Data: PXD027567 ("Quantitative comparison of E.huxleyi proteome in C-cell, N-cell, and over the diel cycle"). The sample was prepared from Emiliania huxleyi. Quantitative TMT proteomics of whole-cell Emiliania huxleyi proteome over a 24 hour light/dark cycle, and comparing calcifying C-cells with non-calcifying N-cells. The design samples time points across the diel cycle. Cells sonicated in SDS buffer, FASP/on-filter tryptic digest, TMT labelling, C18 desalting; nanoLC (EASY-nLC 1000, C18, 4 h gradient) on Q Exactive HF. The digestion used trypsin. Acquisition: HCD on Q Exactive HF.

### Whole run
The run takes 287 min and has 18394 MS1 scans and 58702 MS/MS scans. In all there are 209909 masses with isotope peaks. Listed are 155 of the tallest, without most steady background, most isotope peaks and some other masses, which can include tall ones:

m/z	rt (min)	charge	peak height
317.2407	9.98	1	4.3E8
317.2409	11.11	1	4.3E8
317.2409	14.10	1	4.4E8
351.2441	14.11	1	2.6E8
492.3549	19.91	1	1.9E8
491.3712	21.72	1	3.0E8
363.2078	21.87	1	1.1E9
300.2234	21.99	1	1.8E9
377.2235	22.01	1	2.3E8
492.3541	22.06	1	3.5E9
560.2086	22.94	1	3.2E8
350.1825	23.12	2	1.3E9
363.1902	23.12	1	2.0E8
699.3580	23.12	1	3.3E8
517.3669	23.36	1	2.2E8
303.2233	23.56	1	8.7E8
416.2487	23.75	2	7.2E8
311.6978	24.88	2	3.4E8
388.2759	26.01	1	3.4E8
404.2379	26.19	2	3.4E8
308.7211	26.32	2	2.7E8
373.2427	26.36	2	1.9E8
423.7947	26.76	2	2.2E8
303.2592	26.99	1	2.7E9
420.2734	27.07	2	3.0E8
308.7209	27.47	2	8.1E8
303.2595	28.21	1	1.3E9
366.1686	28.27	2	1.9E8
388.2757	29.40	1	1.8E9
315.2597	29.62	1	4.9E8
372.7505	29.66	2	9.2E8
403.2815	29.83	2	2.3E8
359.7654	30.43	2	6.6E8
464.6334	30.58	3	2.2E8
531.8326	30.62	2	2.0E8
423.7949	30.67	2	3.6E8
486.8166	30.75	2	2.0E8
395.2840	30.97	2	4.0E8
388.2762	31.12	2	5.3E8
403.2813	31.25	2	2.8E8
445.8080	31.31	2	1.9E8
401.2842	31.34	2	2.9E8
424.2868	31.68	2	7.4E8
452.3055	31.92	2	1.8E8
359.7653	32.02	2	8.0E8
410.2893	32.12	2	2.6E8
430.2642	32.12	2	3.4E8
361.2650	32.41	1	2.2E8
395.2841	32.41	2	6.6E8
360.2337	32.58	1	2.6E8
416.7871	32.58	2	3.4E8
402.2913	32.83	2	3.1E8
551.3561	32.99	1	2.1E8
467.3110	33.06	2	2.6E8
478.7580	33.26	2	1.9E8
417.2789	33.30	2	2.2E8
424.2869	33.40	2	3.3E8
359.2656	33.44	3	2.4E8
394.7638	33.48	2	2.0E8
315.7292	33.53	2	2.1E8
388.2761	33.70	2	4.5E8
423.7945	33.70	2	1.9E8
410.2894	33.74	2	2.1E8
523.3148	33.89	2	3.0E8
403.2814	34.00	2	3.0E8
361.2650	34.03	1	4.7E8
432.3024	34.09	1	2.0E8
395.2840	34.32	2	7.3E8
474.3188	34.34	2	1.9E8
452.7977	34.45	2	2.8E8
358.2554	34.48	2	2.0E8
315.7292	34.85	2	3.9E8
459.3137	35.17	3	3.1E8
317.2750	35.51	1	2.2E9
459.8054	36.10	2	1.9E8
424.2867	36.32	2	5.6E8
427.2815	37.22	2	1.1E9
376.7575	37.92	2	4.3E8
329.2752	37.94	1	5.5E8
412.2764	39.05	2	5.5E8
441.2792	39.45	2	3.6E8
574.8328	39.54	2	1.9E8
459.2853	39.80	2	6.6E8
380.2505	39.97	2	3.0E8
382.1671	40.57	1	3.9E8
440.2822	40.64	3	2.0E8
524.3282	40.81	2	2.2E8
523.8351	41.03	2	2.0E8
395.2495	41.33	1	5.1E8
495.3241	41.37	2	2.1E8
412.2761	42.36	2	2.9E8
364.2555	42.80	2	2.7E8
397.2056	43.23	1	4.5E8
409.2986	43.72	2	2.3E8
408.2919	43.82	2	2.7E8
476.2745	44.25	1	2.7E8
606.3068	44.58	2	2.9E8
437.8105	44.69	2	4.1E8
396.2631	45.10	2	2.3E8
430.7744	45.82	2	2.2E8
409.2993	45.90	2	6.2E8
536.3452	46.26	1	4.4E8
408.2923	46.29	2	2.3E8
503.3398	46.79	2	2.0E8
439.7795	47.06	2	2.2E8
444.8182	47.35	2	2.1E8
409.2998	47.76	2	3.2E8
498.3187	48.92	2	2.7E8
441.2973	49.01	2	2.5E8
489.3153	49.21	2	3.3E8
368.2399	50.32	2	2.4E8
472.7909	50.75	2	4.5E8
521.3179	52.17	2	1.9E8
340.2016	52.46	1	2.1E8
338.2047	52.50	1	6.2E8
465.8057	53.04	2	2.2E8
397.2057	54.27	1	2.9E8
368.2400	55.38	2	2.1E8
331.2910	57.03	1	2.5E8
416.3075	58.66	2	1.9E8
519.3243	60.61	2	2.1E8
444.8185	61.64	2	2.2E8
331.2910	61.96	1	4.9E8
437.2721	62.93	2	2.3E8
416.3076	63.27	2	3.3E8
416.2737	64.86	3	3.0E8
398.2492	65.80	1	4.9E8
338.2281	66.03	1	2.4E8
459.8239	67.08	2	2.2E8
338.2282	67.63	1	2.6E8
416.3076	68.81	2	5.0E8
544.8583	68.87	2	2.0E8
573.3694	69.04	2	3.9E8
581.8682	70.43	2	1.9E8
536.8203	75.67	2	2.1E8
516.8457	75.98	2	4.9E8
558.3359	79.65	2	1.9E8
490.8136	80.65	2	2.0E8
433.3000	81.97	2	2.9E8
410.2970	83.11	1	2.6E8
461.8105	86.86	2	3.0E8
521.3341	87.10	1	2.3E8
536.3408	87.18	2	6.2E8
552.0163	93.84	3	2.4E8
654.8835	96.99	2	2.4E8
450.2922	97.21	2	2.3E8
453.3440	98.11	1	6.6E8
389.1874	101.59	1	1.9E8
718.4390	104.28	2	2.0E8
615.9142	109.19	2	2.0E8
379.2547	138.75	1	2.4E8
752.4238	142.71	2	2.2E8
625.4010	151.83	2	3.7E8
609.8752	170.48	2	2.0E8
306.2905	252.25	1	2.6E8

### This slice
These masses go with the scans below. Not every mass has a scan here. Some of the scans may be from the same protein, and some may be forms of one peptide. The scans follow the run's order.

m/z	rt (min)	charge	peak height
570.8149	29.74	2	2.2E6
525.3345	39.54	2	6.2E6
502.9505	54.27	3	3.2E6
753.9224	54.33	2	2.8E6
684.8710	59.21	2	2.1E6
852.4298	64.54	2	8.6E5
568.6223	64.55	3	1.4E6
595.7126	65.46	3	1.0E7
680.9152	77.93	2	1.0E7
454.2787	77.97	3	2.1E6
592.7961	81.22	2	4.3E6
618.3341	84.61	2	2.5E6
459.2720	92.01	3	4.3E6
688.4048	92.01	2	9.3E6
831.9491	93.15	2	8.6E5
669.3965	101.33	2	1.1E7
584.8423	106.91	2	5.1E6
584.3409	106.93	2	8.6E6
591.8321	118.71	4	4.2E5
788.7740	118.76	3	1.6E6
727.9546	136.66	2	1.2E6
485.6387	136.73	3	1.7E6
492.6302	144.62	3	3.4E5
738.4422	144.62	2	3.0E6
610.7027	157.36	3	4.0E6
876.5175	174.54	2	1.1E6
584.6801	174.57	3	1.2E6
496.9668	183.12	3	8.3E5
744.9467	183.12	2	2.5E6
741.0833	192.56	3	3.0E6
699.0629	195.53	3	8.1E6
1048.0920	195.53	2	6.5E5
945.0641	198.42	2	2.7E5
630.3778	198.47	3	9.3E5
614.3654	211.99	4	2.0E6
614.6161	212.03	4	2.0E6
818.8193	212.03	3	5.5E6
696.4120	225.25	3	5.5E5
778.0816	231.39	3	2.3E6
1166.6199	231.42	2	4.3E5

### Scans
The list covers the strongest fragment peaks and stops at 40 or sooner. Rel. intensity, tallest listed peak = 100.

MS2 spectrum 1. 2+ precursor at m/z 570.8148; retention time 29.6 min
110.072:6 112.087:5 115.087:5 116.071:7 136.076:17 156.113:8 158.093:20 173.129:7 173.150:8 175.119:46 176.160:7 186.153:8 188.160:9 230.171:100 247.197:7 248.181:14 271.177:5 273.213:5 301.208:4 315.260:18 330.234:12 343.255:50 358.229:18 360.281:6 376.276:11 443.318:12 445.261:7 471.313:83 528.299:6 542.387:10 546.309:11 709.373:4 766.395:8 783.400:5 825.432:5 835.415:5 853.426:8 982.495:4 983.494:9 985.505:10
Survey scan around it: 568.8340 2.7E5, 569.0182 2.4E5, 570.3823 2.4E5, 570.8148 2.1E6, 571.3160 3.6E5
What each peak is: 112.087 -> immonium R-NH3; 136.076 -> immonium Y; 158.093 -> y1-NH3; 175.119 -> y1; 230.171 -> intact tag; 271.177 -> y2-NH3; 330.234 -> a1; 358.229 -> b1; 445.261 -> b2; 528.299 -> b3-H2O; 546.309 -> b3; 709.373 -> b4; 766.395 -> b5; 783.400 -> y7; 825.432 -> a6; 835.415 -> b6-H2O; 853.426 -> b6
Candidate sequences:
- (tmt)-QSTYGSLR - secure, 99%
From: Mitochondrial carrier protein (EMIHUDRAFT_455448, R1DIZ9)

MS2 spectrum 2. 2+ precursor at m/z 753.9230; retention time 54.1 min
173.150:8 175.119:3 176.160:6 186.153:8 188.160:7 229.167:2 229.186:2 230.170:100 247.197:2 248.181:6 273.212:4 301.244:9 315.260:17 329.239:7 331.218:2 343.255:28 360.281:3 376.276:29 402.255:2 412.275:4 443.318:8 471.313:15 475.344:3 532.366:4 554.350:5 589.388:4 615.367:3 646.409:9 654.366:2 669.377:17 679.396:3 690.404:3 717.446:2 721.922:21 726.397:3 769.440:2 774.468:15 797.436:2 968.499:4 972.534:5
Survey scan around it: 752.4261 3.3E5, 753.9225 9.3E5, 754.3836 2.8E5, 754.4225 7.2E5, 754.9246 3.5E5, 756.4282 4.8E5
What each peak is: 230.170 -> intact tag; 315.260 -> a1; 343.255 -> b1; 376.276 -> y1; 443.318 -> a2; 471.313 -> b2; 475.344 -> y2; 532.366 -> y3; 554.350 -> b3-CH4SO; 589.388 -> y4; 646.409 -> y5; 669.377 -> b4-CH4SO; 717.446 -> y6; 721.922 -> precursor-CH4SO++; 726.397 -> b5-CH4SO; 774.468 -> y7; 797.436 -> b6-CH4SO; 968.499 -> b9-CH4SO; 972.534 -> y9-CH4SO
Candidate sequences:
- (tmt)-LQM(ox)DGAGGGVK(tmt) - secure, 99%
From: Mitochondrial carrier protein (EMIHUDRAFT_455448, R1DIZ9)

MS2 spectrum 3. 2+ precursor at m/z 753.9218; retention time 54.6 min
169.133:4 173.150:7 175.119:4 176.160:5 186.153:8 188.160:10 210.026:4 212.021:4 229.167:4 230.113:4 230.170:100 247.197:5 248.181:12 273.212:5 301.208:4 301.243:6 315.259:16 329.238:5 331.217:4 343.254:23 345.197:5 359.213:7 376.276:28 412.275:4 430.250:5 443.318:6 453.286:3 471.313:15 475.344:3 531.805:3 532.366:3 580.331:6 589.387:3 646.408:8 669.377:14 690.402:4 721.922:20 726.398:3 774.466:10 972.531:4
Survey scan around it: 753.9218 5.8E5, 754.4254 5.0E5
The same precursor as scan 2. The peaks in common include that scan's b1, b2, y1, y2, y3, y4, y5 and y7.
What each peak is: 230.170 -> intact tag; 315.259 -> a1; 343.254 -> b1; 376.276 -> y1; 443.318 -> a2; 471.313 -> b2; 475.344 -> y2; 532.366 -> y3; 589.387 -> y4; 646.408 -> y5; 669.377 -> b4-CH4SO; 721.922 -> precursor-CH4SO++; 726.398 -> b5-CH4SO; 774.466 -> y7; 972.531 -> y9-CH4SO
Candidate sequences:
- (tmt)-LQM(ox)DGAGGGVK(tmt) - secure, 99%
From: Mitochondrial carrier protein (EMIHUDRAFT_455448, R1DIZ9)

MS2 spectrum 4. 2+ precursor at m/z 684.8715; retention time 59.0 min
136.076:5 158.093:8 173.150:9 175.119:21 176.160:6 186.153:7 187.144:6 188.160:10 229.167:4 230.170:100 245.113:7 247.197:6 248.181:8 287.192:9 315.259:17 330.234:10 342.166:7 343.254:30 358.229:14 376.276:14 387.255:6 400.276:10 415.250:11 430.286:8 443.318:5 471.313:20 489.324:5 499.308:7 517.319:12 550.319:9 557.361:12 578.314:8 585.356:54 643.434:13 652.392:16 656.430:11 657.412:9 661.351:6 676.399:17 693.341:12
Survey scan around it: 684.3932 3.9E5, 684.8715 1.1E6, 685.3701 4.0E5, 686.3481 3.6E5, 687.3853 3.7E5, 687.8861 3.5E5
What each peak is: 136.076 -> immonium Y; 158.093 -> y1-NH3; 175.119 -> y1; 230.170 -> intact tag; 330.234 -> a1; 358.229 -> b1; 550.319 -> a3; 578.314 -> b3; 676.399 -> y6; 693.341 -> b4
Candidate sequences:
- (tmt)-QYGDSTVTLR - probable, 90%
From: inorganic diphosphatase (EMIHUDRAFT_415968, R1E732)

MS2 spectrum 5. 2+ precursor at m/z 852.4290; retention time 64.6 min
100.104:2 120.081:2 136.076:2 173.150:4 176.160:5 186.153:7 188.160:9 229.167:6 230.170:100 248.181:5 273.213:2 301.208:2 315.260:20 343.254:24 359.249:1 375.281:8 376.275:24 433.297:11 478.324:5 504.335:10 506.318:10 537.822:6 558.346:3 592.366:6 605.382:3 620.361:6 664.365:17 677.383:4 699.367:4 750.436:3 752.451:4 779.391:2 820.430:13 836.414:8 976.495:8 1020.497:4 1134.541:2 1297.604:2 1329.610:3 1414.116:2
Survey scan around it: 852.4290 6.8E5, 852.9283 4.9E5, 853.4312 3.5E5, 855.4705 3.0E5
What each peak is: 136.076 -> immonium Y; 230.170 -> intact tag; 315.260 -> a1; 343.254 -> b1; 359.249 -> y1-NH3; 376.275 -> y1; 433.297 -> y2; 478.324 -> a2; 504.335 -> y3; 506.318 -> b2; 592.366 -> a3; 620.361 -> b3; 664.365 -> y4; 677.383 -> b4; 779.391 -> y5; 820.430 -> precursor-CH4SO++; 976.495 -> b7-CH4SO; 1020.497 -> y8-CH4SO; 1134.541 -> y9-CH4SO; 1297.604 -> y10-CH4SO
Candidate sequences:
- (tmt)-LYNGTM(ox)DC(cam)AGK(tmt) - secure, 99%
From: Mitochondrial carrier protein (EMIHUDRAFT_455448, R1DIZ9)

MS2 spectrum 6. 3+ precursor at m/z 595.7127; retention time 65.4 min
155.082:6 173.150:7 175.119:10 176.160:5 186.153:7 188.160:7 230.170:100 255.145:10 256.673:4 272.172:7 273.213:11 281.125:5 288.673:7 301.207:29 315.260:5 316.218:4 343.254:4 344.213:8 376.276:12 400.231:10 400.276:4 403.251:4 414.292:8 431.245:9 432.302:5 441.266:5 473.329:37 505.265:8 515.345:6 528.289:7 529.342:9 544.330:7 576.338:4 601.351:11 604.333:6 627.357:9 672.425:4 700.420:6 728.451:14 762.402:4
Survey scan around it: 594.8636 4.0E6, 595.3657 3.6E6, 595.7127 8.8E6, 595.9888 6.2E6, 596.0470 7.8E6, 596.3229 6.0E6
What each peak is: 230.170 -> intact tag; 316.218 -> a1; 344.213 -> b1; 376.276 -> y1; 403.251 -> a2; 431.245 -> b2; 473.329 -> y2; 529.342 -> b6++; 544.330 -> b3; 601.351 -> b4; 672.425 -> a5; 700.420 -> b5; 728.451 -> y5
Candidate sequences:
- (tmt)-NSLGVK(tmt)PGTPK(tmt) - secure, 99%
From: Mitochondrial carrier protein (EMIHUDRAFT_455448, R1DIZ9)

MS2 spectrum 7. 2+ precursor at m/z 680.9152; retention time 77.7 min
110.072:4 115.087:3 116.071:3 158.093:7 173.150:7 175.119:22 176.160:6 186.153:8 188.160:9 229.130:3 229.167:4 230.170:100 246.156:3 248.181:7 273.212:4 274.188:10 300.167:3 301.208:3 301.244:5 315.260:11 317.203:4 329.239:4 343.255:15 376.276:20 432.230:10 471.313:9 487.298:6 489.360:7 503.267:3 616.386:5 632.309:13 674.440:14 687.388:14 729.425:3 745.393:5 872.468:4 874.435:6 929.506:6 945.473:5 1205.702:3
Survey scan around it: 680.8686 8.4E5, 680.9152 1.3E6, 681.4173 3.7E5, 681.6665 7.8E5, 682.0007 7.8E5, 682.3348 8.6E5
What each peak is: 230.170 -> intact tag; 315.260 -> a1; 343.255 -> b1; 376.276 -> y1; 471.313 -> b2; 489.360 -> y2; 674.440 -> y4; 687.388 -> b4; 872.468 -> b6
Candidate sequences:
- (tmt)-LQTDGQLK(tmt) - secure, 99%
From: Mitochondrial carrier protein (EMIHUDRAFT_455448, R1DIZ9)

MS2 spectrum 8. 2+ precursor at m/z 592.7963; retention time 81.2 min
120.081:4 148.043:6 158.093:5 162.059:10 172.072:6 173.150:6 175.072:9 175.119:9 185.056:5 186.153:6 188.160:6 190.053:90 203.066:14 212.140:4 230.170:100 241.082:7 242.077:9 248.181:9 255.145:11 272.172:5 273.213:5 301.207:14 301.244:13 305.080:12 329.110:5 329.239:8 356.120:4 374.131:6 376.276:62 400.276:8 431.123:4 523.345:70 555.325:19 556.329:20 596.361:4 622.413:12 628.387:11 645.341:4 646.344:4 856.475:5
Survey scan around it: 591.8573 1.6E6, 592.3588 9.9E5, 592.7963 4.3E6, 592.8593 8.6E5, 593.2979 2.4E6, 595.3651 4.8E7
What each peak is: 120.081 -> immonium F; 162.059 -> a1; 172.072 -> int(GN); 175.072 -> int(DS-CO); 185.056 -> int(DS-H2O); 190.053 -> b1; 203.066 -> int(DS); 230.170 -> intact tag; 241.082 -> b2-CH4SO; 305.080 -> b2; 374.131 -> int(DSGN); 376.276 -> y1; 431.123 -> b4-H2O; 523.345 -> y2; 622.413 -> y3
Candidate sequences:
- (ac)-M(ox)DSGNVFK(tmt) - secure, 99%
From: Mitochondrial carrier protein (EMIHUDRAFT_455448, R1DIZ9)

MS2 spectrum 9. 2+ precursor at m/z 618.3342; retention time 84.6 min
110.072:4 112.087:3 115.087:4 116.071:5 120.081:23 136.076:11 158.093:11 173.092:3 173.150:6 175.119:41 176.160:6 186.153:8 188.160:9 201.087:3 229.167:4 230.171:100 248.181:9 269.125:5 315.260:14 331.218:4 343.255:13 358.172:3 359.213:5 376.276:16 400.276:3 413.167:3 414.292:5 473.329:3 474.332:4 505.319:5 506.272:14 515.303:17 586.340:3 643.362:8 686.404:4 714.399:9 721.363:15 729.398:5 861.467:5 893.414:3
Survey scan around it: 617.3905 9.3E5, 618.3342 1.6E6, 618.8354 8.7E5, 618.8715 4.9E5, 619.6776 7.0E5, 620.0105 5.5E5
What each peak is: 112.087 -> immonium R-NH3; 120.081 -> immonium F; 158.093 -> y1-NH3; 173.092 -> int(AE-CO); 175.119 -> y1; 201.087 -> int(AE); 230.171 -> intact tag; 315.260 -> a1; 343.255 -> b1; 358.172 -> y3-NH3; 400.276 -> b2; 515.303 -> b3; 586.340 -> b4; 643.362 -> b5; 686.404 -> a6; 714.399 -> b6; 721.363 -> y7; 861.467 -> b7; 893.414 -> y9
Candidate sequences:
- (tmt)-IGDAGAFAER - secure, 99%
From: ER membrane protein complex subunit 10 (EHUX00137_LOCUS24659, A0A7S3SR99)

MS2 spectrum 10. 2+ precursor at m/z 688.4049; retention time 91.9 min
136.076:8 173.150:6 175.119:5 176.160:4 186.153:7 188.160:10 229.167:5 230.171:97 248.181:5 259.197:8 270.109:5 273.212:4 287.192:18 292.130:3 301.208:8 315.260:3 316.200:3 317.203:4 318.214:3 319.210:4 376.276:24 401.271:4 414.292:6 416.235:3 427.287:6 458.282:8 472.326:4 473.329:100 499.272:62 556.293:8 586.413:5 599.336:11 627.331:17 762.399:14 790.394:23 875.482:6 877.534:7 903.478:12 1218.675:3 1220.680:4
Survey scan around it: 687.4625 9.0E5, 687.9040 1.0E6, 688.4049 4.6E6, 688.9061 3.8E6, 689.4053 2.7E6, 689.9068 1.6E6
What each peak is: 136.076 -> immonium Y; 230.171 -> intact tag; 259.197 -> a1; 270.109 -> int(PDG); 287.192 -> b1; 292.130 -> int(GAY); 376.276 -> y1; 473.329 -> y2; 499.272 -> b3; 556.293 -> b4; 586.413 -> y3; 599.336 -> a5; 627.331 -> b5; 762.399 -> a6; 790.394 -> b6; 875.482 -> a7; 877.534 -> y6; 903.478 -> b7
Candidate sequences:
- (tmt)-GPDGAYLPK(tmt) - secure, 99%
From: Mitochondrial carrier protein (EMIHUDRAFT_455448, R1DIZ9)

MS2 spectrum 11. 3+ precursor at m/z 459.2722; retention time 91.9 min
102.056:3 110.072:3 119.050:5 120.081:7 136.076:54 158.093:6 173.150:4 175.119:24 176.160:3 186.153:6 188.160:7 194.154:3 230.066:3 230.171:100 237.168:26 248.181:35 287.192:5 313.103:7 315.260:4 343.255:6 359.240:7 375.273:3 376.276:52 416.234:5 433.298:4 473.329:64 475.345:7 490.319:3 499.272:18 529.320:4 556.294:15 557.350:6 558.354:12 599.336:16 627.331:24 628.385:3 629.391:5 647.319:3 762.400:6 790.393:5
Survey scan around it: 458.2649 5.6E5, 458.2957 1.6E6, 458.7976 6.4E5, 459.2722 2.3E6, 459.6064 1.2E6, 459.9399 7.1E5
Same neutral mass as scan 10, in a different charge state and at about the same time. Shared peaks include scan 10's b1, b3, b4, b5, b6, y1 and y2.
What each peak is: 136.076 -> immonium Y; 230.171 -> intact tag; 237.168 -> y2++; 287.192 -> b1; 376.276 -> y1; 473.329 -> y2; 499.272 -> b3; 556.294 -> b4; 599.336 -> a5; 627.331 -> b5; 762.400 -> a6; 790.393 -> b6
Candidate sequences:
- (tmt)-GPDGAYLPK(tmt) - secure, 99%
From: Mitochondrial carrier protein (EMIHUDRAFT_455448, R1DIZ9)

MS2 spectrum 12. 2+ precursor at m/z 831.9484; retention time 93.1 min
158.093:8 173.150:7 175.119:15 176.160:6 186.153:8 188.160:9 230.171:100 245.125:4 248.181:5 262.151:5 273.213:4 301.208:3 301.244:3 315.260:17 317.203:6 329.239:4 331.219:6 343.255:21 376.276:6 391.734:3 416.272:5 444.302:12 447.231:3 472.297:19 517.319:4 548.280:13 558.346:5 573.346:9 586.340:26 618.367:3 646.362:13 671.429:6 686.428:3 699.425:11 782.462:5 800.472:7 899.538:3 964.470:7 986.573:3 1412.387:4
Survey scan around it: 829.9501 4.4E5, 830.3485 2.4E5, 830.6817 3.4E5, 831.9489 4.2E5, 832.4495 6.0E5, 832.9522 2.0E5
What each peak is: 158.093 -> y1-NH3; 175.119 -> y1; 230.171 -> intact tag; 245.125 -> y2-NH3; 262.151 -> y2; 315.260 -> a1; 343.255 -> b1; 444.302 -> a2; 447.231 -> y4; 472.297 -> b2; 548.280 -> y5; 558.346 -> a3; 586.340 -> b3; 671.429 -> a4; 699.425 -> b4; 782.462 -> b5-H2O; 800.472 -> b5; 899.538 -> b6; 964.470 -> y9; 986.573 -> b7
Candidate sequences:
- (tmt)-LENITVSETGQSR - secure, 99%
From: inorganic diphosphatase (EMIHUDRAFT_415968, R1E732)

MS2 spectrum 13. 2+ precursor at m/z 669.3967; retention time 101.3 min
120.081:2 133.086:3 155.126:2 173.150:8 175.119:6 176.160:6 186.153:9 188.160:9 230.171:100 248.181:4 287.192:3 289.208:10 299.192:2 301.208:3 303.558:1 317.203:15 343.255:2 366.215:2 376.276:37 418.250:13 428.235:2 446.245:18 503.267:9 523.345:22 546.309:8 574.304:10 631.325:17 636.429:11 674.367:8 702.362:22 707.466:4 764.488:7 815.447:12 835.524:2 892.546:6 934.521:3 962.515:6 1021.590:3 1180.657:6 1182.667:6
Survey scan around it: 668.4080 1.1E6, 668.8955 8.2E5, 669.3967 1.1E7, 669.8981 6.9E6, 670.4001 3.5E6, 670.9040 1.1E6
What each peak is: 120.081 -> immonium F; 230.171 -> intact tag; 289.208 -> a1; 317.203 -> b1; 376.276 -> y1; 418.250 -> a2; 428.235 -> b2-H2O; 446.245 -> b2; 503.267 -> b3; 523.345 -> y2; 546.309 -> a4; 574.304 -> b4; 631.325 -> b5; 636.429 -> y3; 674.367 -> a6; 702.362 -> b6; 707.466 -> y4; 764.488 -> y5; 815.447 -> b7; 835.524 -> y6; 892.546 -> y7; 934.521 -> a8; 962.515 -> b8; 1021.590 -> y8
Candidate sequences:
- (tmt)-SEGAGALFK(tmt) - secure, 99%
From: Mitochondrial carrier protein (EMIHUDRAFT_455448, R1DIZ9)

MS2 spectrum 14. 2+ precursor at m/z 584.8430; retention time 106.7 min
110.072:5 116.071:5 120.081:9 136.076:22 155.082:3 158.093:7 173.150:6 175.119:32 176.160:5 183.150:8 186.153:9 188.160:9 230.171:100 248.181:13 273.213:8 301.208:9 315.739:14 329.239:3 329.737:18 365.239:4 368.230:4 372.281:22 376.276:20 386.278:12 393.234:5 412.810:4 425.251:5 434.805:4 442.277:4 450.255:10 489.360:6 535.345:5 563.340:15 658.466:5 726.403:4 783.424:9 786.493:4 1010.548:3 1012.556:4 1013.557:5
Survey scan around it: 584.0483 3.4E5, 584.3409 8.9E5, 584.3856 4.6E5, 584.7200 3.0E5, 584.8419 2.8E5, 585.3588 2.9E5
What each peak is: 136.076 -> immonium Y; 158.093 -> y1-NH3; 175.119 -> y1; 230.171 -> intact tag; 365.239 -> a1; 368.230 -> y3-NH3; 393.234 -> b1; 425.251 -> y4-NH3; 442.277 -> y4; 450.255 -> b2; 535.345 -> a3; 563.340 -> b3; 726.403 -> b4; 783.424 -> b5
Candidate sequences:
- (tmt)-YGLYGPIR via the M+1 peak - secure, 99%
From: Mitochondrial carrier protein (EMIHUDRAFT_455448, R1DIZ9)

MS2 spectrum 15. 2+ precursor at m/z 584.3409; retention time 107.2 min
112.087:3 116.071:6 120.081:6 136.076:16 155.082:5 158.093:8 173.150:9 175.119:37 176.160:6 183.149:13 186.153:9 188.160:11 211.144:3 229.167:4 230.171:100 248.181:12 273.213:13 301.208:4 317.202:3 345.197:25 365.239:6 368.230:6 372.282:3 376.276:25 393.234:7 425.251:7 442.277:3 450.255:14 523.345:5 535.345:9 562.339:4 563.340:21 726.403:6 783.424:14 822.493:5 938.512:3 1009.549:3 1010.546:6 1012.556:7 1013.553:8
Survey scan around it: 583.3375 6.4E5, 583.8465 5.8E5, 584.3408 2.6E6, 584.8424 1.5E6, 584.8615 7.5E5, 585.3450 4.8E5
What each peak is: 112.087 -> immonium R-NH3; 136.076 -> immonium Y; 158.093 -> y1-NH3; 175.119 -> y1; 230.171 -> intact tag; 365.239 -> a1; 368.230 -> y3-NH3; 393.234 -> b1; 425.251 -> y4-NH3; 442.277 -> y4; 450.255 -> b2; 535.345 -> a3; 563.340 -> b3; 726.403 -> b4; 783.424 -> b5
Candidate sequences:
- (tmt)-YGLYGPIR - secure, 99%
From: Mitochondrial carrier protein (EMIHUDRAFT_455448, R1DIZ9)

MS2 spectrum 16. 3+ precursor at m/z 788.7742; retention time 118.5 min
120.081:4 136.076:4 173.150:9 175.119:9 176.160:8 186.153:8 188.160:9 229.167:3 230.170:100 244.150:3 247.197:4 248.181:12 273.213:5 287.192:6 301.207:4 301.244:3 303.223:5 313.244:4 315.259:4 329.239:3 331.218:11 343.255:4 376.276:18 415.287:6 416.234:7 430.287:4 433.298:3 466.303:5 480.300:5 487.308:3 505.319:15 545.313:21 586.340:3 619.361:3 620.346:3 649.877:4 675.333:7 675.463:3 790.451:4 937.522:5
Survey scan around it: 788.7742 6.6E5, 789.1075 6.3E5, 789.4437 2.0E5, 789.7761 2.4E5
What each peak is: 120.081 -> immonium F; 230.170 -> intact tag; 303.223 -> a1; 331.218 -> b1; 376.276 -> y1; 430.287 -> b2; 480.300 -> b5++; 487.308 -> y2-H2O; 505.319 -> y2; 545.313 -> b3; 620.346 -> y3; 649.877 -> b8++; 790.451 -> y5; 937.522 -> y6
Candidate sequences:
- (tmt)-TVDGK(tmt)PQNEFGLDEK(tmt) - secure, 99%
From: inorganic diphosphatase (EMIHUDRAFT_415968, R1E732)

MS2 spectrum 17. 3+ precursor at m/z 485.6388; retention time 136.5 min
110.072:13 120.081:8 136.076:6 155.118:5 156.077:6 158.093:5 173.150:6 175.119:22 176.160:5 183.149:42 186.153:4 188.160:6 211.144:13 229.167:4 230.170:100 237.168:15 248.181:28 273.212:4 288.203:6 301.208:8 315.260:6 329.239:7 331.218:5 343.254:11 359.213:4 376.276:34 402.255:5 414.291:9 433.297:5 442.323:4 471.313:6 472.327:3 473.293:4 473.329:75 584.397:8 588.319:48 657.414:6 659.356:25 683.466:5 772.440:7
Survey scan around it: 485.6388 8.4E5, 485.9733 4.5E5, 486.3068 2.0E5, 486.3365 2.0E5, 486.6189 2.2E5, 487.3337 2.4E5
What each peak is: 230.170 -> intact tag; 237.168 -> y2++; 331.218 -> b1; 376.276 -> y1; 402.255 -> b2; 473.293 -> b3; 473.329 -> y2; 588.319 -> b4; 659.356 -> b5; 683.466 -> y4; 772.440 -> b6
Candidate sequences:
- (tmt)-TAADALPIPK(tmt) - secure, 98%
From: Malate dehydrogenase (EMIHUDRAFT_447446, R1E2S1)

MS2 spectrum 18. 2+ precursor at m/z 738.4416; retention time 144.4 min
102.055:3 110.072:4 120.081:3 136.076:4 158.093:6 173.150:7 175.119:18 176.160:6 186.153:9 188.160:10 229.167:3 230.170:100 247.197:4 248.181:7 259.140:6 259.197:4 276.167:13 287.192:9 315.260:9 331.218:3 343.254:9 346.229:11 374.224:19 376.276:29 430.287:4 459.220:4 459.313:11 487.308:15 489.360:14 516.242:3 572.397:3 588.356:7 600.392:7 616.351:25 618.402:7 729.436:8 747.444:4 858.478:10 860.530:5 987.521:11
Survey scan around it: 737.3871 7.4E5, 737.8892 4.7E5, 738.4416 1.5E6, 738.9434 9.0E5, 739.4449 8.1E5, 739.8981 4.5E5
What each peak is: 102.055 -> immonium E; 230.170 -> intact tag; 259.197 -> a1; 287.192 -> b1; 346.229 -> a2; 374.224 -> b2; 376.276 -> y1; 459.313 -> a3; 487.308 -> b3; 489.360 -> y2; 588.356 -> a4; 600.392 -> y3-H2O; 616.351 -> b4; 618.402 -> y3; 729.436 -> b5; 747.444 -> y4; 858.478 -> b6; 860.530 -> y5; 987.521 -> b7
Candidate sequences:
- (tmt)-GSIELEELK(tmt) - secure, 99%
From: inorganic diphosphatase (EMIHUDRAFT_415968, R1E732)

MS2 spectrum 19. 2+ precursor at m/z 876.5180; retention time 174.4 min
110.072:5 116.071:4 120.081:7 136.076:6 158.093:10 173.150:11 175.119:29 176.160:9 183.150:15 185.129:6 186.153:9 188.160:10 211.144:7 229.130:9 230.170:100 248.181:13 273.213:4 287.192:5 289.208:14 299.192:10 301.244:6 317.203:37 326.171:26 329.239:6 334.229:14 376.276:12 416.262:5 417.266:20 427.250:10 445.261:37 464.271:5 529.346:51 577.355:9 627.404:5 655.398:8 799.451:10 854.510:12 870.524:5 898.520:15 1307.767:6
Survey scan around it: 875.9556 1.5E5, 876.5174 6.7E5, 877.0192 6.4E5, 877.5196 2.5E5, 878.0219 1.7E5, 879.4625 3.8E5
What each peak is: 158.093 -> y1-NH3; 175.119 -> y1; 183.150 -> int(PL-CO); 185.129 -> int(IA); 211.144 -> int(PL); 229.130 -> y2-NH3; 230.170 -> intact tag; 289.208 -> a1; 317.203 -> b1; 326.171 -> int(PID); 416.262 -> y4; 417.266 -> a2; 427.250 -> b2-H2O; 445.261 -> b2; 529.346 -> y5; 627.404 -> a4; 655.398 -> b4; 799.451 -> b6; 854.510 -> y8; 870.524 -> a7; 898.520 -> b7; 1307.767 -> y13
Candidate sequences:
- (tmt)-SQPLSGVPIDIAVAR - secure, 99%
From: inorganic diphosphatase (EMIHUDRAFT_415968, R1E732)

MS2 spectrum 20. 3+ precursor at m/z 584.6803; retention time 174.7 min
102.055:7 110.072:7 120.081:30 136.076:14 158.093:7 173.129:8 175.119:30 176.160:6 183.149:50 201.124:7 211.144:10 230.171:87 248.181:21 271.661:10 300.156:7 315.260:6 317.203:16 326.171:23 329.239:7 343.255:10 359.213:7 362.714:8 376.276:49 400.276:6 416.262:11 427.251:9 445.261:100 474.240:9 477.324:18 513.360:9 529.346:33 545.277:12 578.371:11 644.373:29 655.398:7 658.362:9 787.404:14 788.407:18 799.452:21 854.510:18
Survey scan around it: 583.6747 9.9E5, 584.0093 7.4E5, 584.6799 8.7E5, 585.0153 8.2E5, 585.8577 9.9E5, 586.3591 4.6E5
Same neutral mass as scan 19, in a different charge state and at about the same time. Shared peaks include scan 19's b1, b2, b4, b6, y1, y4, y5 and y8.
What each peak is: 158.093 -> y1-NH3; 175.119 -> y1; 230.171 -> intact tag; 300.156 -> int(DIA); 317.203 -> b1; 326.171 -> int(PID); 416.262 -> y4; 427.251 -> b2-H2O; 445.261 -> b2; 529.346 -> y5; 644.373 -> y6; 655.398 -> b4; 799.452 -> b6; 854.510 -> y8
Candidate sequences:
- (tmt)-SQPLSGVPIDIAVAR - secure, 99%
From: inorganic diphosphatase (EMIHUDRAFT_415968, R1E732)

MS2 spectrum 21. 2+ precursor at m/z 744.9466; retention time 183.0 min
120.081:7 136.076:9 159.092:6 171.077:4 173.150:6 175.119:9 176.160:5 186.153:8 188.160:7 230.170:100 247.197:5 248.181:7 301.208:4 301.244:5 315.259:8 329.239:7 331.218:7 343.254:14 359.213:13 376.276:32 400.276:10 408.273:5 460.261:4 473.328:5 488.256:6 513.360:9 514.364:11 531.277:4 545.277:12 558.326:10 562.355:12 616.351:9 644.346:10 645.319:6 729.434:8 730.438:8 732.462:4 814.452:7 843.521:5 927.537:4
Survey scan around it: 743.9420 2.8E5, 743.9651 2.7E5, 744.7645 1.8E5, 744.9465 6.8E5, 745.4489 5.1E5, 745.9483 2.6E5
What each peak is: 159.092 -> immonium W; 230.170 -> intact tag; 331.218 -> a1; 359.213 -> b1; 376.276 -> y1; 460.261 -> a2; 488.256 -> b2; 545.277 -> b3; 562.355 -> y2; 616.351 -> a4; 644.346 -> b4; 732.462 -> y4; 814.452 -> b6; 927.537 -> b7
Candidate sequences:
- (tmt)-EEGVLGLWK(tmt) - secure, 99%
From: Mitochondrial carrier protein (EMIHUDRAFT_455448, R1DIZ9)

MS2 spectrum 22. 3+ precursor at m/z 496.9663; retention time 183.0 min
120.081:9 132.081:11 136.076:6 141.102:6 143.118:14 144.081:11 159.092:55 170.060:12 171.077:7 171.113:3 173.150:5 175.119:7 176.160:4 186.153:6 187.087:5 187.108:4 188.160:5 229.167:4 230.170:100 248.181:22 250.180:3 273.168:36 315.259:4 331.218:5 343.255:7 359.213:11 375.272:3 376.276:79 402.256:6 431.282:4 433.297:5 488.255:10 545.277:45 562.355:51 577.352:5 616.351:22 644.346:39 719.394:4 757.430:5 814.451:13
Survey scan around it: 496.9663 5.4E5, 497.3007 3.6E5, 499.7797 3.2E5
Same neutral mass as scan 21, in a different charge state and at about the same time. Shared peaks include scan 21's b1, b2, b3, b4, b6, y1 and y2.
What each peak is: 143.118 -> int(LG-CO); 159.092 -> immonium W; 171.113 -> int(LG); 230.170 -> intact tag; 273.168 -> y2-NH3++; 331.218 -> a1; 359.213 -> b1; 376.276 -> y1; 488.255 -> b2; 545.277 -> b3; 562.355 -> y2; 616.351 -> a4; 644.346 -> b4; 757.430 -> b5; 814.451 -> b6
Candidate sequences:
- (tmt)-EEGVLGLWK(tmt) - secure, 99%
From: Mitochondrial carrier protein (EMIHUDRAFT_455448, R1DIZ9)

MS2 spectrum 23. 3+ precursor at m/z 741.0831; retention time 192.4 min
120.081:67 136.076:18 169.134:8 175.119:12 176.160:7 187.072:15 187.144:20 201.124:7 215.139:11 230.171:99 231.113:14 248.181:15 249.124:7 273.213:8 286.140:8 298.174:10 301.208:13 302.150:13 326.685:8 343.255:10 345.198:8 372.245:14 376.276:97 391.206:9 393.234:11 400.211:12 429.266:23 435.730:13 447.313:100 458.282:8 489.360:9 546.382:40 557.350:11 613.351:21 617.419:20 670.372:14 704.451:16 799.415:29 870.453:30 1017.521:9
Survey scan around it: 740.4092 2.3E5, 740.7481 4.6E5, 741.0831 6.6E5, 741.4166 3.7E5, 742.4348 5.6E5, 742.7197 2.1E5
What each peak is: 120.081 -> immonium F; 187.072 -> int(GE); 187.144 -> int(TL-CO); 201.124 -> int(LS); 215.139 -> int(TL); 230.171 -> intact tag; 231.113 -> int(FT-H2O); 249.124 -> int(FT); 273.213 -> a1; 286.140 -> int(LGD); 301.208 -> b1; 372.245 -> b2; 376.276 -> y1; 429.266 -> b3; 447.313 -> y2; 546.382 -> y3; 613.351 -> b5; 617.419 -> y4; 670.372 -> b6; 704.451 -> y5; 799.415 -> b7; 870.453 -> b8; 1017.521 -> b9
Candidate sequences:
- (tmt)-AAGPSGEAFTLGDLSAVAK(tmt) via the M+1 peak - secure, 99%
From: inorganic diphosphatase (EMIHUDRAFT_415968, R1E732)

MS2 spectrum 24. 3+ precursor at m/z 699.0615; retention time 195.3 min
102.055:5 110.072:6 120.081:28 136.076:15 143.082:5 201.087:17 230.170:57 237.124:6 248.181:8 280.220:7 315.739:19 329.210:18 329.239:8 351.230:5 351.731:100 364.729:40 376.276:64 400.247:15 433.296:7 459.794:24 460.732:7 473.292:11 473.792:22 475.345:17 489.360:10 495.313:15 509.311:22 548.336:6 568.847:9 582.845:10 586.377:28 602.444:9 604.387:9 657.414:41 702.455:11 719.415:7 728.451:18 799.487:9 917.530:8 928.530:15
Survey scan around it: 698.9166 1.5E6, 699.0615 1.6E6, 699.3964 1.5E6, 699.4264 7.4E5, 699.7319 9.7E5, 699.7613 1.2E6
What each peak is: 102.055 -> immonium E; 136.076 -> immonium Y; 230.170 -> intact tag; 376.276 -> y1; 473.292 -> b3; 475.345 -> y2; 586.377 -> b4; 604.387 -> y3; 657.414 -> b5; 719.415 -> y4; 728.451 -> b6; 799.487 -> b7; 928.530 -> b8
Candidate sequences:
- (tmt)-ATALAAAELATYDEVK(tmt) - secure, 99%
From: Mitochondrial carrier protein (EMIHUDRAFT_455448, R1DIZ9)

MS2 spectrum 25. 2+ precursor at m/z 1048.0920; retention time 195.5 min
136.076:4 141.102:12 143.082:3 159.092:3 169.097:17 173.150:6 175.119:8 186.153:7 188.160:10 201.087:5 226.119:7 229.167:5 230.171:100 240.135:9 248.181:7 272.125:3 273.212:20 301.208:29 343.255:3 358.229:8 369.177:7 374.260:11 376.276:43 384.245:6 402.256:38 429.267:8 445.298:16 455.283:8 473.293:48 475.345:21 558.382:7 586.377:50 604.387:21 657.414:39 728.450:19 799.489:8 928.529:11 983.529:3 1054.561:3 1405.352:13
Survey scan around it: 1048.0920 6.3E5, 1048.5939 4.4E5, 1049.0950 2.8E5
The same neutral mass as scan 24, in a different charge state and at about the same time. Recurring here: that scan's b4, b5, b6, b7, b8, y1, y2 and y3.
What each peak is: 136.076 -> immonium Y; 143.082 -> int(AA); 201.087 -> int(AE); 230.171 -> intact tag; 272.125 -> int(AAE); 273.212 -> a1; 301.208 -> b1; 374.260 -> a2; 376.276 -> y1; 384.245 -> b2-H2O; 402.256 -> b2; 445.298 -> a3; 455.283 -> b3-H2O; 473.293 -> b3; 475.345 -> y2; 558.382 -> a4; 586.377 -> b4; 604.387 -> y3; 657.414 -> b5; 728.450 -> b6; 799.489 -> b7; 928.529 -> b8; 983.529 -> y6; 1054.561 -> y7
Candidate sequences:
- (tmt)-ATALAAAELATYDEVK(tmt) - secure, 99%
From: Mitochondrial carrier protein (EMIHUDRAFT_455448, R1DIZ9)

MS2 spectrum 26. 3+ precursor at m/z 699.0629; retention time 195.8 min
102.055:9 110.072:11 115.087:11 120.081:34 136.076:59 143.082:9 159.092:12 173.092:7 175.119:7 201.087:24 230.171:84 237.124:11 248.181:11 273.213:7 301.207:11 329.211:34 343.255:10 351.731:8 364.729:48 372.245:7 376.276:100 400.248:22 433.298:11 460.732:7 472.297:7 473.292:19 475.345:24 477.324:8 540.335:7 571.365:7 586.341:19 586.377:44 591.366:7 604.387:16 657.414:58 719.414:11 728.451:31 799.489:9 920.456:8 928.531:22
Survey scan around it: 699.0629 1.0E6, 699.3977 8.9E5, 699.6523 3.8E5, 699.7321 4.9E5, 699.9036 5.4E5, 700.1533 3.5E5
Same neutral mass as scan 25, at another charge and at about the same time. Shared peaks include scan 25's b4, b5, b6, b7, b8, y1, y2 and y3.
What each peak is: 102.055 -> immonium E; 115.087 -> int(AA-CO); 136.076 -> immonium Y; 143.082 -> int(AA); 173.092 -> int(TA); 201.087 -> int(AE); 230.171 -> intact tag; 273.213 -> a1; 301.207 -> b1; 376.276 -> y1; 473.292 -> b3; 475.345 -> y2; 586.377 -> b4; 604.387 -> y3; 657.414 -> b5; 719.414 -> y4; 728.451 -> b6; 799.489 -> b7; 928.531 -> b8
Candidate sequences:
- (tmt)-ATALAAAELATYDEVK(tmt) - secure, 99%
From: Mitochondrial carrier protein (EMIHUDRAFT_455448, R1DIZ9)

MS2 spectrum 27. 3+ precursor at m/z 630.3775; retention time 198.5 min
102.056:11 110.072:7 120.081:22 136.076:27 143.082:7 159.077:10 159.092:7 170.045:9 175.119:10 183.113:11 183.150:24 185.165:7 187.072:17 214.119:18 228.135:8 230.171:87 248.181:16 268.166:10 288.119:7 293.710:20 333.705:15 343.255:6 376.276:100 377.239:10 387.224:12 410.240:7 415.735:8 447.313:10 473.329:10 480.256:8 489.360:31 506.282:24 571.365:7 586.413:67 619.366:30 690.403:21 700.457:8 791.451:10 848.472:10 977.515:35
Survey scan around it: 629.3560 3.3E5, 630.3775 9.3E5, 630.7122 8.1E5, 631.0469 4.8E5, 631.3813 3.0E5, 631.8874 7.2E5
What each peak is: 102.056 -> immonium E; 120.081 -> immonium F; 159.077 -> int(TG); 187.072 -> int(GE); 228.135 -> int(LN); 230.171 -> intact tag; 288.119 -> int(TGE); 293.710 -> y3++; 376.276 -> y1; 377.239 -> b1; 489.360 -> y2; 506.282 -> b2; 586.413 -> y3; 619.366 -> b3; 690.403 -> b4; 700.457 -> y4; 791.451 -> b5; 848.472 -> b6; 977.515 -> b7
Candidate sequences:
- (tmt)-FEIATGEVLNPIK(tmt) - secure, 99%
From: inorganic diphosphatase (EMIHUDRAFT_415968, R1E732)

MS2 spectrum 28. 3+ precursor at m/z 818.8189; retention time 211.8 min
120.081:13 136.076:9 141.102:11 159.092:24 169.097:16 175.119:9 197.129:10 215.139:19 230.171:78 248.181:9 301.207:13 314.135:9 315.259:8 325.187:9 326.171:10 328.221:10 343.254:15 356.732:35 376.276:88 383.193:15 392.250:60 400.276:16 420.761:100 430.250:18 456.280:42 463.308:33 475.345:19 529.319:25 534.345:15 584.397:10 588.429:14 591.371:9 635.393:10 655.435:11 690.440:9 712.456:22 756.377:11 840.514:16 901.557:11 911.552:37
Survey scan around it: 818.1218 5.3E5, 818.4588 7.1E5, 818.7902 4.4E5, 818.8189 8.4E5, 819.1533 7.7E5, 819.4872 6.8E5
What each peak is: 230.171 -> intact tag; 314.135 -> int(PTD); 315.259 -> a1; 343.254 -> b1; 376.276 -> y1; 475.345 -> y2; 584.397 -> b4; 588.429 -> y3; 655.435 -> b5; 712.456 -> b6; 840.514 -> b8; 901.557 -> y6; 911.552 -> b9
Candidate sequences:
- (tmt)-ILAGAGAGALSSAVANPTDLVK(tmt) - probable, 90%
From: Mitochondrial carrier protein (EMIHUDRAFT_455448, R1DIZ9)
Another precursor seems to contribute: (tmt)-TIFVEDM(ox)PAVDVAALTASK(tmt)/3 at m/z 818.12, with 463.308 -> y2; 534.345 -> y3; 591.371 -> b3; 635.393 -> y4; 690.440 -> b4

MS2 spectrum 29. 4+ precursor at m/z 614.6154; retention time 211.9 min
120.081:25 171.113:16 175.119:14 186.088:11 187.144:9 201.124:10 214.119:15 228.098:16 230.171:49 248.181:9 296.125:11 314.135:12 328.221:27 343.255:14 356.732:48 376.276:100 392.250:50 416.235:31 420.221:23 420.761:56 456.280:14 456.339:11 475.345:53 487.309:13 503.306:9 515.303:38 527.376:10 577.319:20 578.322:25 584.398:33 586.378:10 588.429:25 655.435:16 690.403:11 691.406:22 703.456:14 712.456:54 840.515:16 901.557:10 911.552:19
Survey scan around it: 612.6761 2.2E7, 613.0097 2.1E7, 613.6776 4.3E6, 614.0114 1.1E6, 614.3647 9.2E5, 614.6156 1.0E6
What each peak is: 186.088 -> int(GAG); 230.171 -> intact tag; 296.125 -> int(PTD-H2O); 314.135 -> int(PTD); 343.255 -> b1; 376.276 -> y1; 456.339 -> b2; 475.345 -> y2; 527.376 -> b3; 584.398 -> b4; 588.429 -> y3; 655.435 -> b5; 703.456 -> y4; 712.456 -> b6; 840.515 -> b8; 901.557 -> y6; 911.552 -> b9
Candidate sequences:
- (tmt)-ILAGAGAGALSSAVANPTDLVK(tmt) via the M+1 peak - secure, 99%
From: Mitochondrial carrier protein (EMIHUDRAFT_455448, R1DIZ9)

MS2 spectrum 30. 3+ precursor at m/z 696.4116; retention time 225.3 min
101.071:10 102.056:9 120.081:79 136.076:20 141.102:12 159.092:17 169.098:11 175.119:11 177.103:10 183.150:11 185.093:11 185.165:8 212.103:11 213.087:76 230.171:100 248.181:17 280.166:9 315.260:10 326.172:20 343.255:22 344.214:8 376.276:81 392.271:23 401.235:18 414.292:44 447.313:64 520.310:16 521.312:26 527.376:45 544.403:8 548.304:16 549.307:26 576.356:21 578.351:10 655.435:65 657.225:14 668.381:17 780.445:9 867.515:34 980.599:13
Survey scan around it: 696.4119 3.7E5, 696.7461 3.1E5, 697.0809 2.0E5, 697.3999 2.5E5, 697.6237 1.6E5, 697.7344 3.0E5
What each peak is: 101.071 -> immonium Q; 102.056 -> immonium E; 120.081 -> immonium F; 185.093 -> int(PD-CO); 213.087 -> int(PD); 230.171 -> intact tag; 280.166 -> y3-NH3++; 315.260 -> a1; 326.172 -> int(PDL); 343.255 -> b1; 376.276 -> y1; 414.292 -> b2; 447.313 -> y2; 527.376 -> b3; 576.356 -> y3; 655.435 -> b4; 780.445 -> y5; 867.515 -> b6; 980.599 -> b7
Candidate sequences:
- (tmt)-IAIQPDLLVDGFEAK(tmt) - secure, 99%
From: Malate dehydrogenase (EMIHUDRAFT_447446, R1E2S1)

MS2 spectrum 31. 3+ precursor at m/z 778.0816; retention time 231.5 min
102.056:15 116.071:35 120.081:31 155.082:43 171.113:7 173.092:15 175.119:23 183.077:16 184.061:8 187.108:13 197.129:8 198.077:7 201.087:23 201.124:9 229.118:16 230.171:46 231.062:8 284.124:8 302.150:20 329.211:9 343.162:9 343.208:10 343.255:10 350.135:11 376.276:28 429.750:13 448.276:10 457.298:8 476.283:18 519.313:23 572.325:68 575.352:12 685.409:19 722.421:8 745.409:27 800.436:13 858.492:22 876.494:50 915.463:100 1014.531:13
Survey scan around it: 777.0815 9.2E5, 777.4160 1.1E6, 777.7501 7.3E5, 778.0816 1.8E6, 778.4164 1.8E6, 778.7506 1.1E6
What each peak is: 102.056 -> immonium E; 120.081 -> immonium F; 155.082 -> int(PG); 173.092 -> int(EA-CO); 175.119 -> y1; 183.077 -> int(EA-H2O); 187.108 -> int(VS); 201.087 -> int(EA); 201.124 -> int(DI-CO); 229.118 -> int(DI); 230.171 -> intact tag; 231.062 -> int(DD); 302.150 -> int(PGF); 343.162 -> int(NDI); 343.255 -> b1; 429.750 -> y8-H2O++; 457.298 -> b2; 476.283 -> y4; 572.325 -> b3; 575.352 -> y5; 685.409 -> b4; 722.421 -> y6; 800.436 -> b5; 858.492 -> y8-H2O; 876.494 -> y8; 915.463 -> b6; 1014.531 -> b7
Candidate sequences:
- (tmt)-LNDIDDVEAELPGFVSTLR - secure, 99%
From: inorganic diphosphatase (EMIHUDRAFT_415968, R1E732)

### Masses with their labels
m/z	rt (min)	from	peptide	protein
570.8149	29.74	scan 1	(tmt)-QSTYGSLR	Mitochondrial carrier protein (R1DIZ9)
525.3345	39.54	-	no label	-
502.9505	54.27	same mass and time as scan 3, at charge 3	(tmt)-LQM(ox)DGAGGGVK(tmt)	Mitochondrial carrier protein (R1DIZ9)
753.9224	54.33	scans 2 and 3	(tmt)-LQM(ox)DGAGGGVK(tmt)	Mitochondrial carrier protein (R1DIZ9)
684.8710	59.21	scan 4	(tmt)-QYGDSTVTLR	inorganic diphosphatase (R1E732)
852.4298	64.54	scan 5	(tmt)-LYNGTM(ox)DC(cam)AGK(tmt)	Mitochondrial carrier protein (R1DIZ9)
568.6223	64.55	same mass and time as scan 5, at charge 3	(tmt)-LYNGTM(ox)DC(cam)AGK(tmt)	Mitochondrial carrier protein (R1DIZ9)
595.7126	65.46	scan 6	(tmt)-NSLGVK(tmt)PGTPK(tmt)	Mitochondrial carrier protein (R1DIZ9)
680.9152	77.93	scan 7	(tmt)-LQTDGQLK(tmt)	Mitochondrial carrier protein (R1DIZ9)
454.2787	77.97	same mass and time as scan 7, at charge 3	(tmt)-LQTDGQLK(tmt)	Mitochondrial carrier protein (R1DIZ9)
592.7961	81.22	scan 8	(ac)-M(ox)DSGNVFK(tmt)	Mitochondrial carrier protein (R1DIZ9)
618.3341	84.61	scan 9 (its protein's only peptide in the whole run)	(tmt)-IGDAGAFAER	ER membrane protein complex subunit 10 (A0A7S3SR99) (rests on one peptide)
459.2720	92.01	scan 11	(tmt)-GPDGAYLPK(tmt)	Mitochondrial carrier protein (R1DIZ9)
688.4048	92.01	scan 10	(tmt)-GPDGAYLPK(tmt)	Mitochondrial carrier protein (R1DIZ9)
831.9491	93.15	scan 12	(tmt)-LENITVSETGQSR	inorganic diphosphatase (R1E732)
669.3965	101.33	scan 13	(tmt)-SEGAGALFK(tmt)	Mitochondrial carrier protein (R1DIZ9)
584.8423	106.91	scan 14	(tmt)-YGLYGPIR via the M+1 peak	Mitochondrial carrier protein (R1DIZ9)
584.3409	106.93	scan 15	(tmt)-YGLYGPIR	Mitochondrial carrier protein (R1DIZ9)
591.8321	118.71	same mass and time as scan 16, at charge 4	(tmt)-TVDGK(tmt)PQNEFGLDEK(tmt)	inorganic diphosphatase (R1E732)
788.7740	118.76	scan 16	(tmt)-TVDGK(tmt)PQNEFGLDEK(tmt)	inorganic diphosphatase (R1E732)
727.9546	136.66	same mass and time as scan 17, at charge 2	(tmt)-TAADALPIPK(tmt)	Malate dehydrogenase (R1E2S1)
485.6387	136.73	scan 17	(tmt)-TAADALPIPK(tmt)	Malate dehydrogenase (R1E2S1)
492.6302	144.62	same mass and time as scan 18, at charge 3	(tmt)-GSIELEELK(tmt)	inorganic diphosphatase (R1E732)
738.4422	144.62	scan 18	(tmt)-GSIELEELK(tmt)	inorganic diphosphatase (R1E732)
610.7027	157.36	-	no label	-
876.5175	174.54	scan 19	(tmt)-SQPLSGVPIDIAVAR	inorganic diphosphatase (R1E732)
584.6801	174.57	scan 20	(tmt)-SQPLSGVPIDIAVAR	inorganic diphosphatase (R1E732)
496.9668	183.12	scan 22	(tmt)-EEGVLGLWK(tmt)	Mitochondrial carrier protein (R1DIZ9)
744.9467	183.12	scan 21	(tmt)-EEGVLGLWK(tmt)	Mitochondrial carrier protein (R1DIZ9)
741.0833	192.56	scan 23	(tmt)-AAGPSGEAFTLGDLSAVAK(tmt) via the M+1 peak	inorganic diphosphatase (R1E732)
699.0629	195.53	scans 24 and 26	(tmt)-ATALAAAELATYDEVK(tmt)	Mitochondrial carrier protein (R1DIZ9)
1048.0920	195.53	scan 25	(tmt)-ATALAAAELATYDEVK(tmt)	Mitochondrial carrier protein (R1DIZ9)
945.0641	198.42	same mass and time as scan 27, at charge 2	(tmt)-FEIATGEVLNPIK(tmt)	inorganic diphosphatase (R1E732)
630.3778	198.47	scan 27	(tmt)-FEIATGEVLNPIK(tmt)	inorganic diphosphatase (R1E732)
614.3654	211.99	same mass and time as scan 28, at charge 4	(tmt)-ILAGAGAGALSSAVANPTDLVK(tmt)	Mitochondrial carrier protein (R1DIZ9)
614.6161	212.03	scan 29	(tmt)-ILAGAGAGALSSAVANPTDLVK(tmt) via the M+1 peak	Mitochondrial carrier protein (R1DIZ9)
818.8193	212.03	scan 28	(tmt)-ILAGAGAGALSSAVANPTDLVK(tmt)	Mitochondrial carrier protein (R1DIZ9)
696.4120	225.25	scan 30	(tmt)-IAIQPDLLVDGFEAK(tmt)	Malate dehydrogenase (R1E2S1)
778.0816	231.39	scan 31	(tmt)-LNDIDDVEAELPGFVSTLR	inorganic diphosphatase (R1E732)
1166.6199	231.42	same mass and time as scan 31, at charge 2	(tmt)-LNDIDDVEAELPGFVSTLR	inorganic diphosphatase (R1E732)

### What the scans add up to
- Scans 1, 2, 3, 5, 6, 7, 8, 10, 11, 13, 14, 15, 21, 22, 24, 25, 26, 28 and 29: 12 peptides of Mitochondrial carrier protein (EMIHUDRAFT_455448, R1DIZ9). These scans cover residues 1-8, 34-55, 59-67, 76-102, 111-132, 135-151, 166-174 and 183-198 of its 302 residues.
- Scans 4, 12, 16, 18, 19, 20, 23, 27 and 31: 8 peptides of inorganic diphosphatase (EMIHUDRAFT_415968, R1E732). These scans cover residues 17-41, 57-75, 168-176, 249-261, 309-321, 417-435 and 443-457 of its 486 residues.
- Scans 17 and 30: 2 peptides of Malate dehydrogenase (EMIHUDRAFT_447446, R1E2S1). These scans cover residues 249-263 and 293-302 of its 319 residues.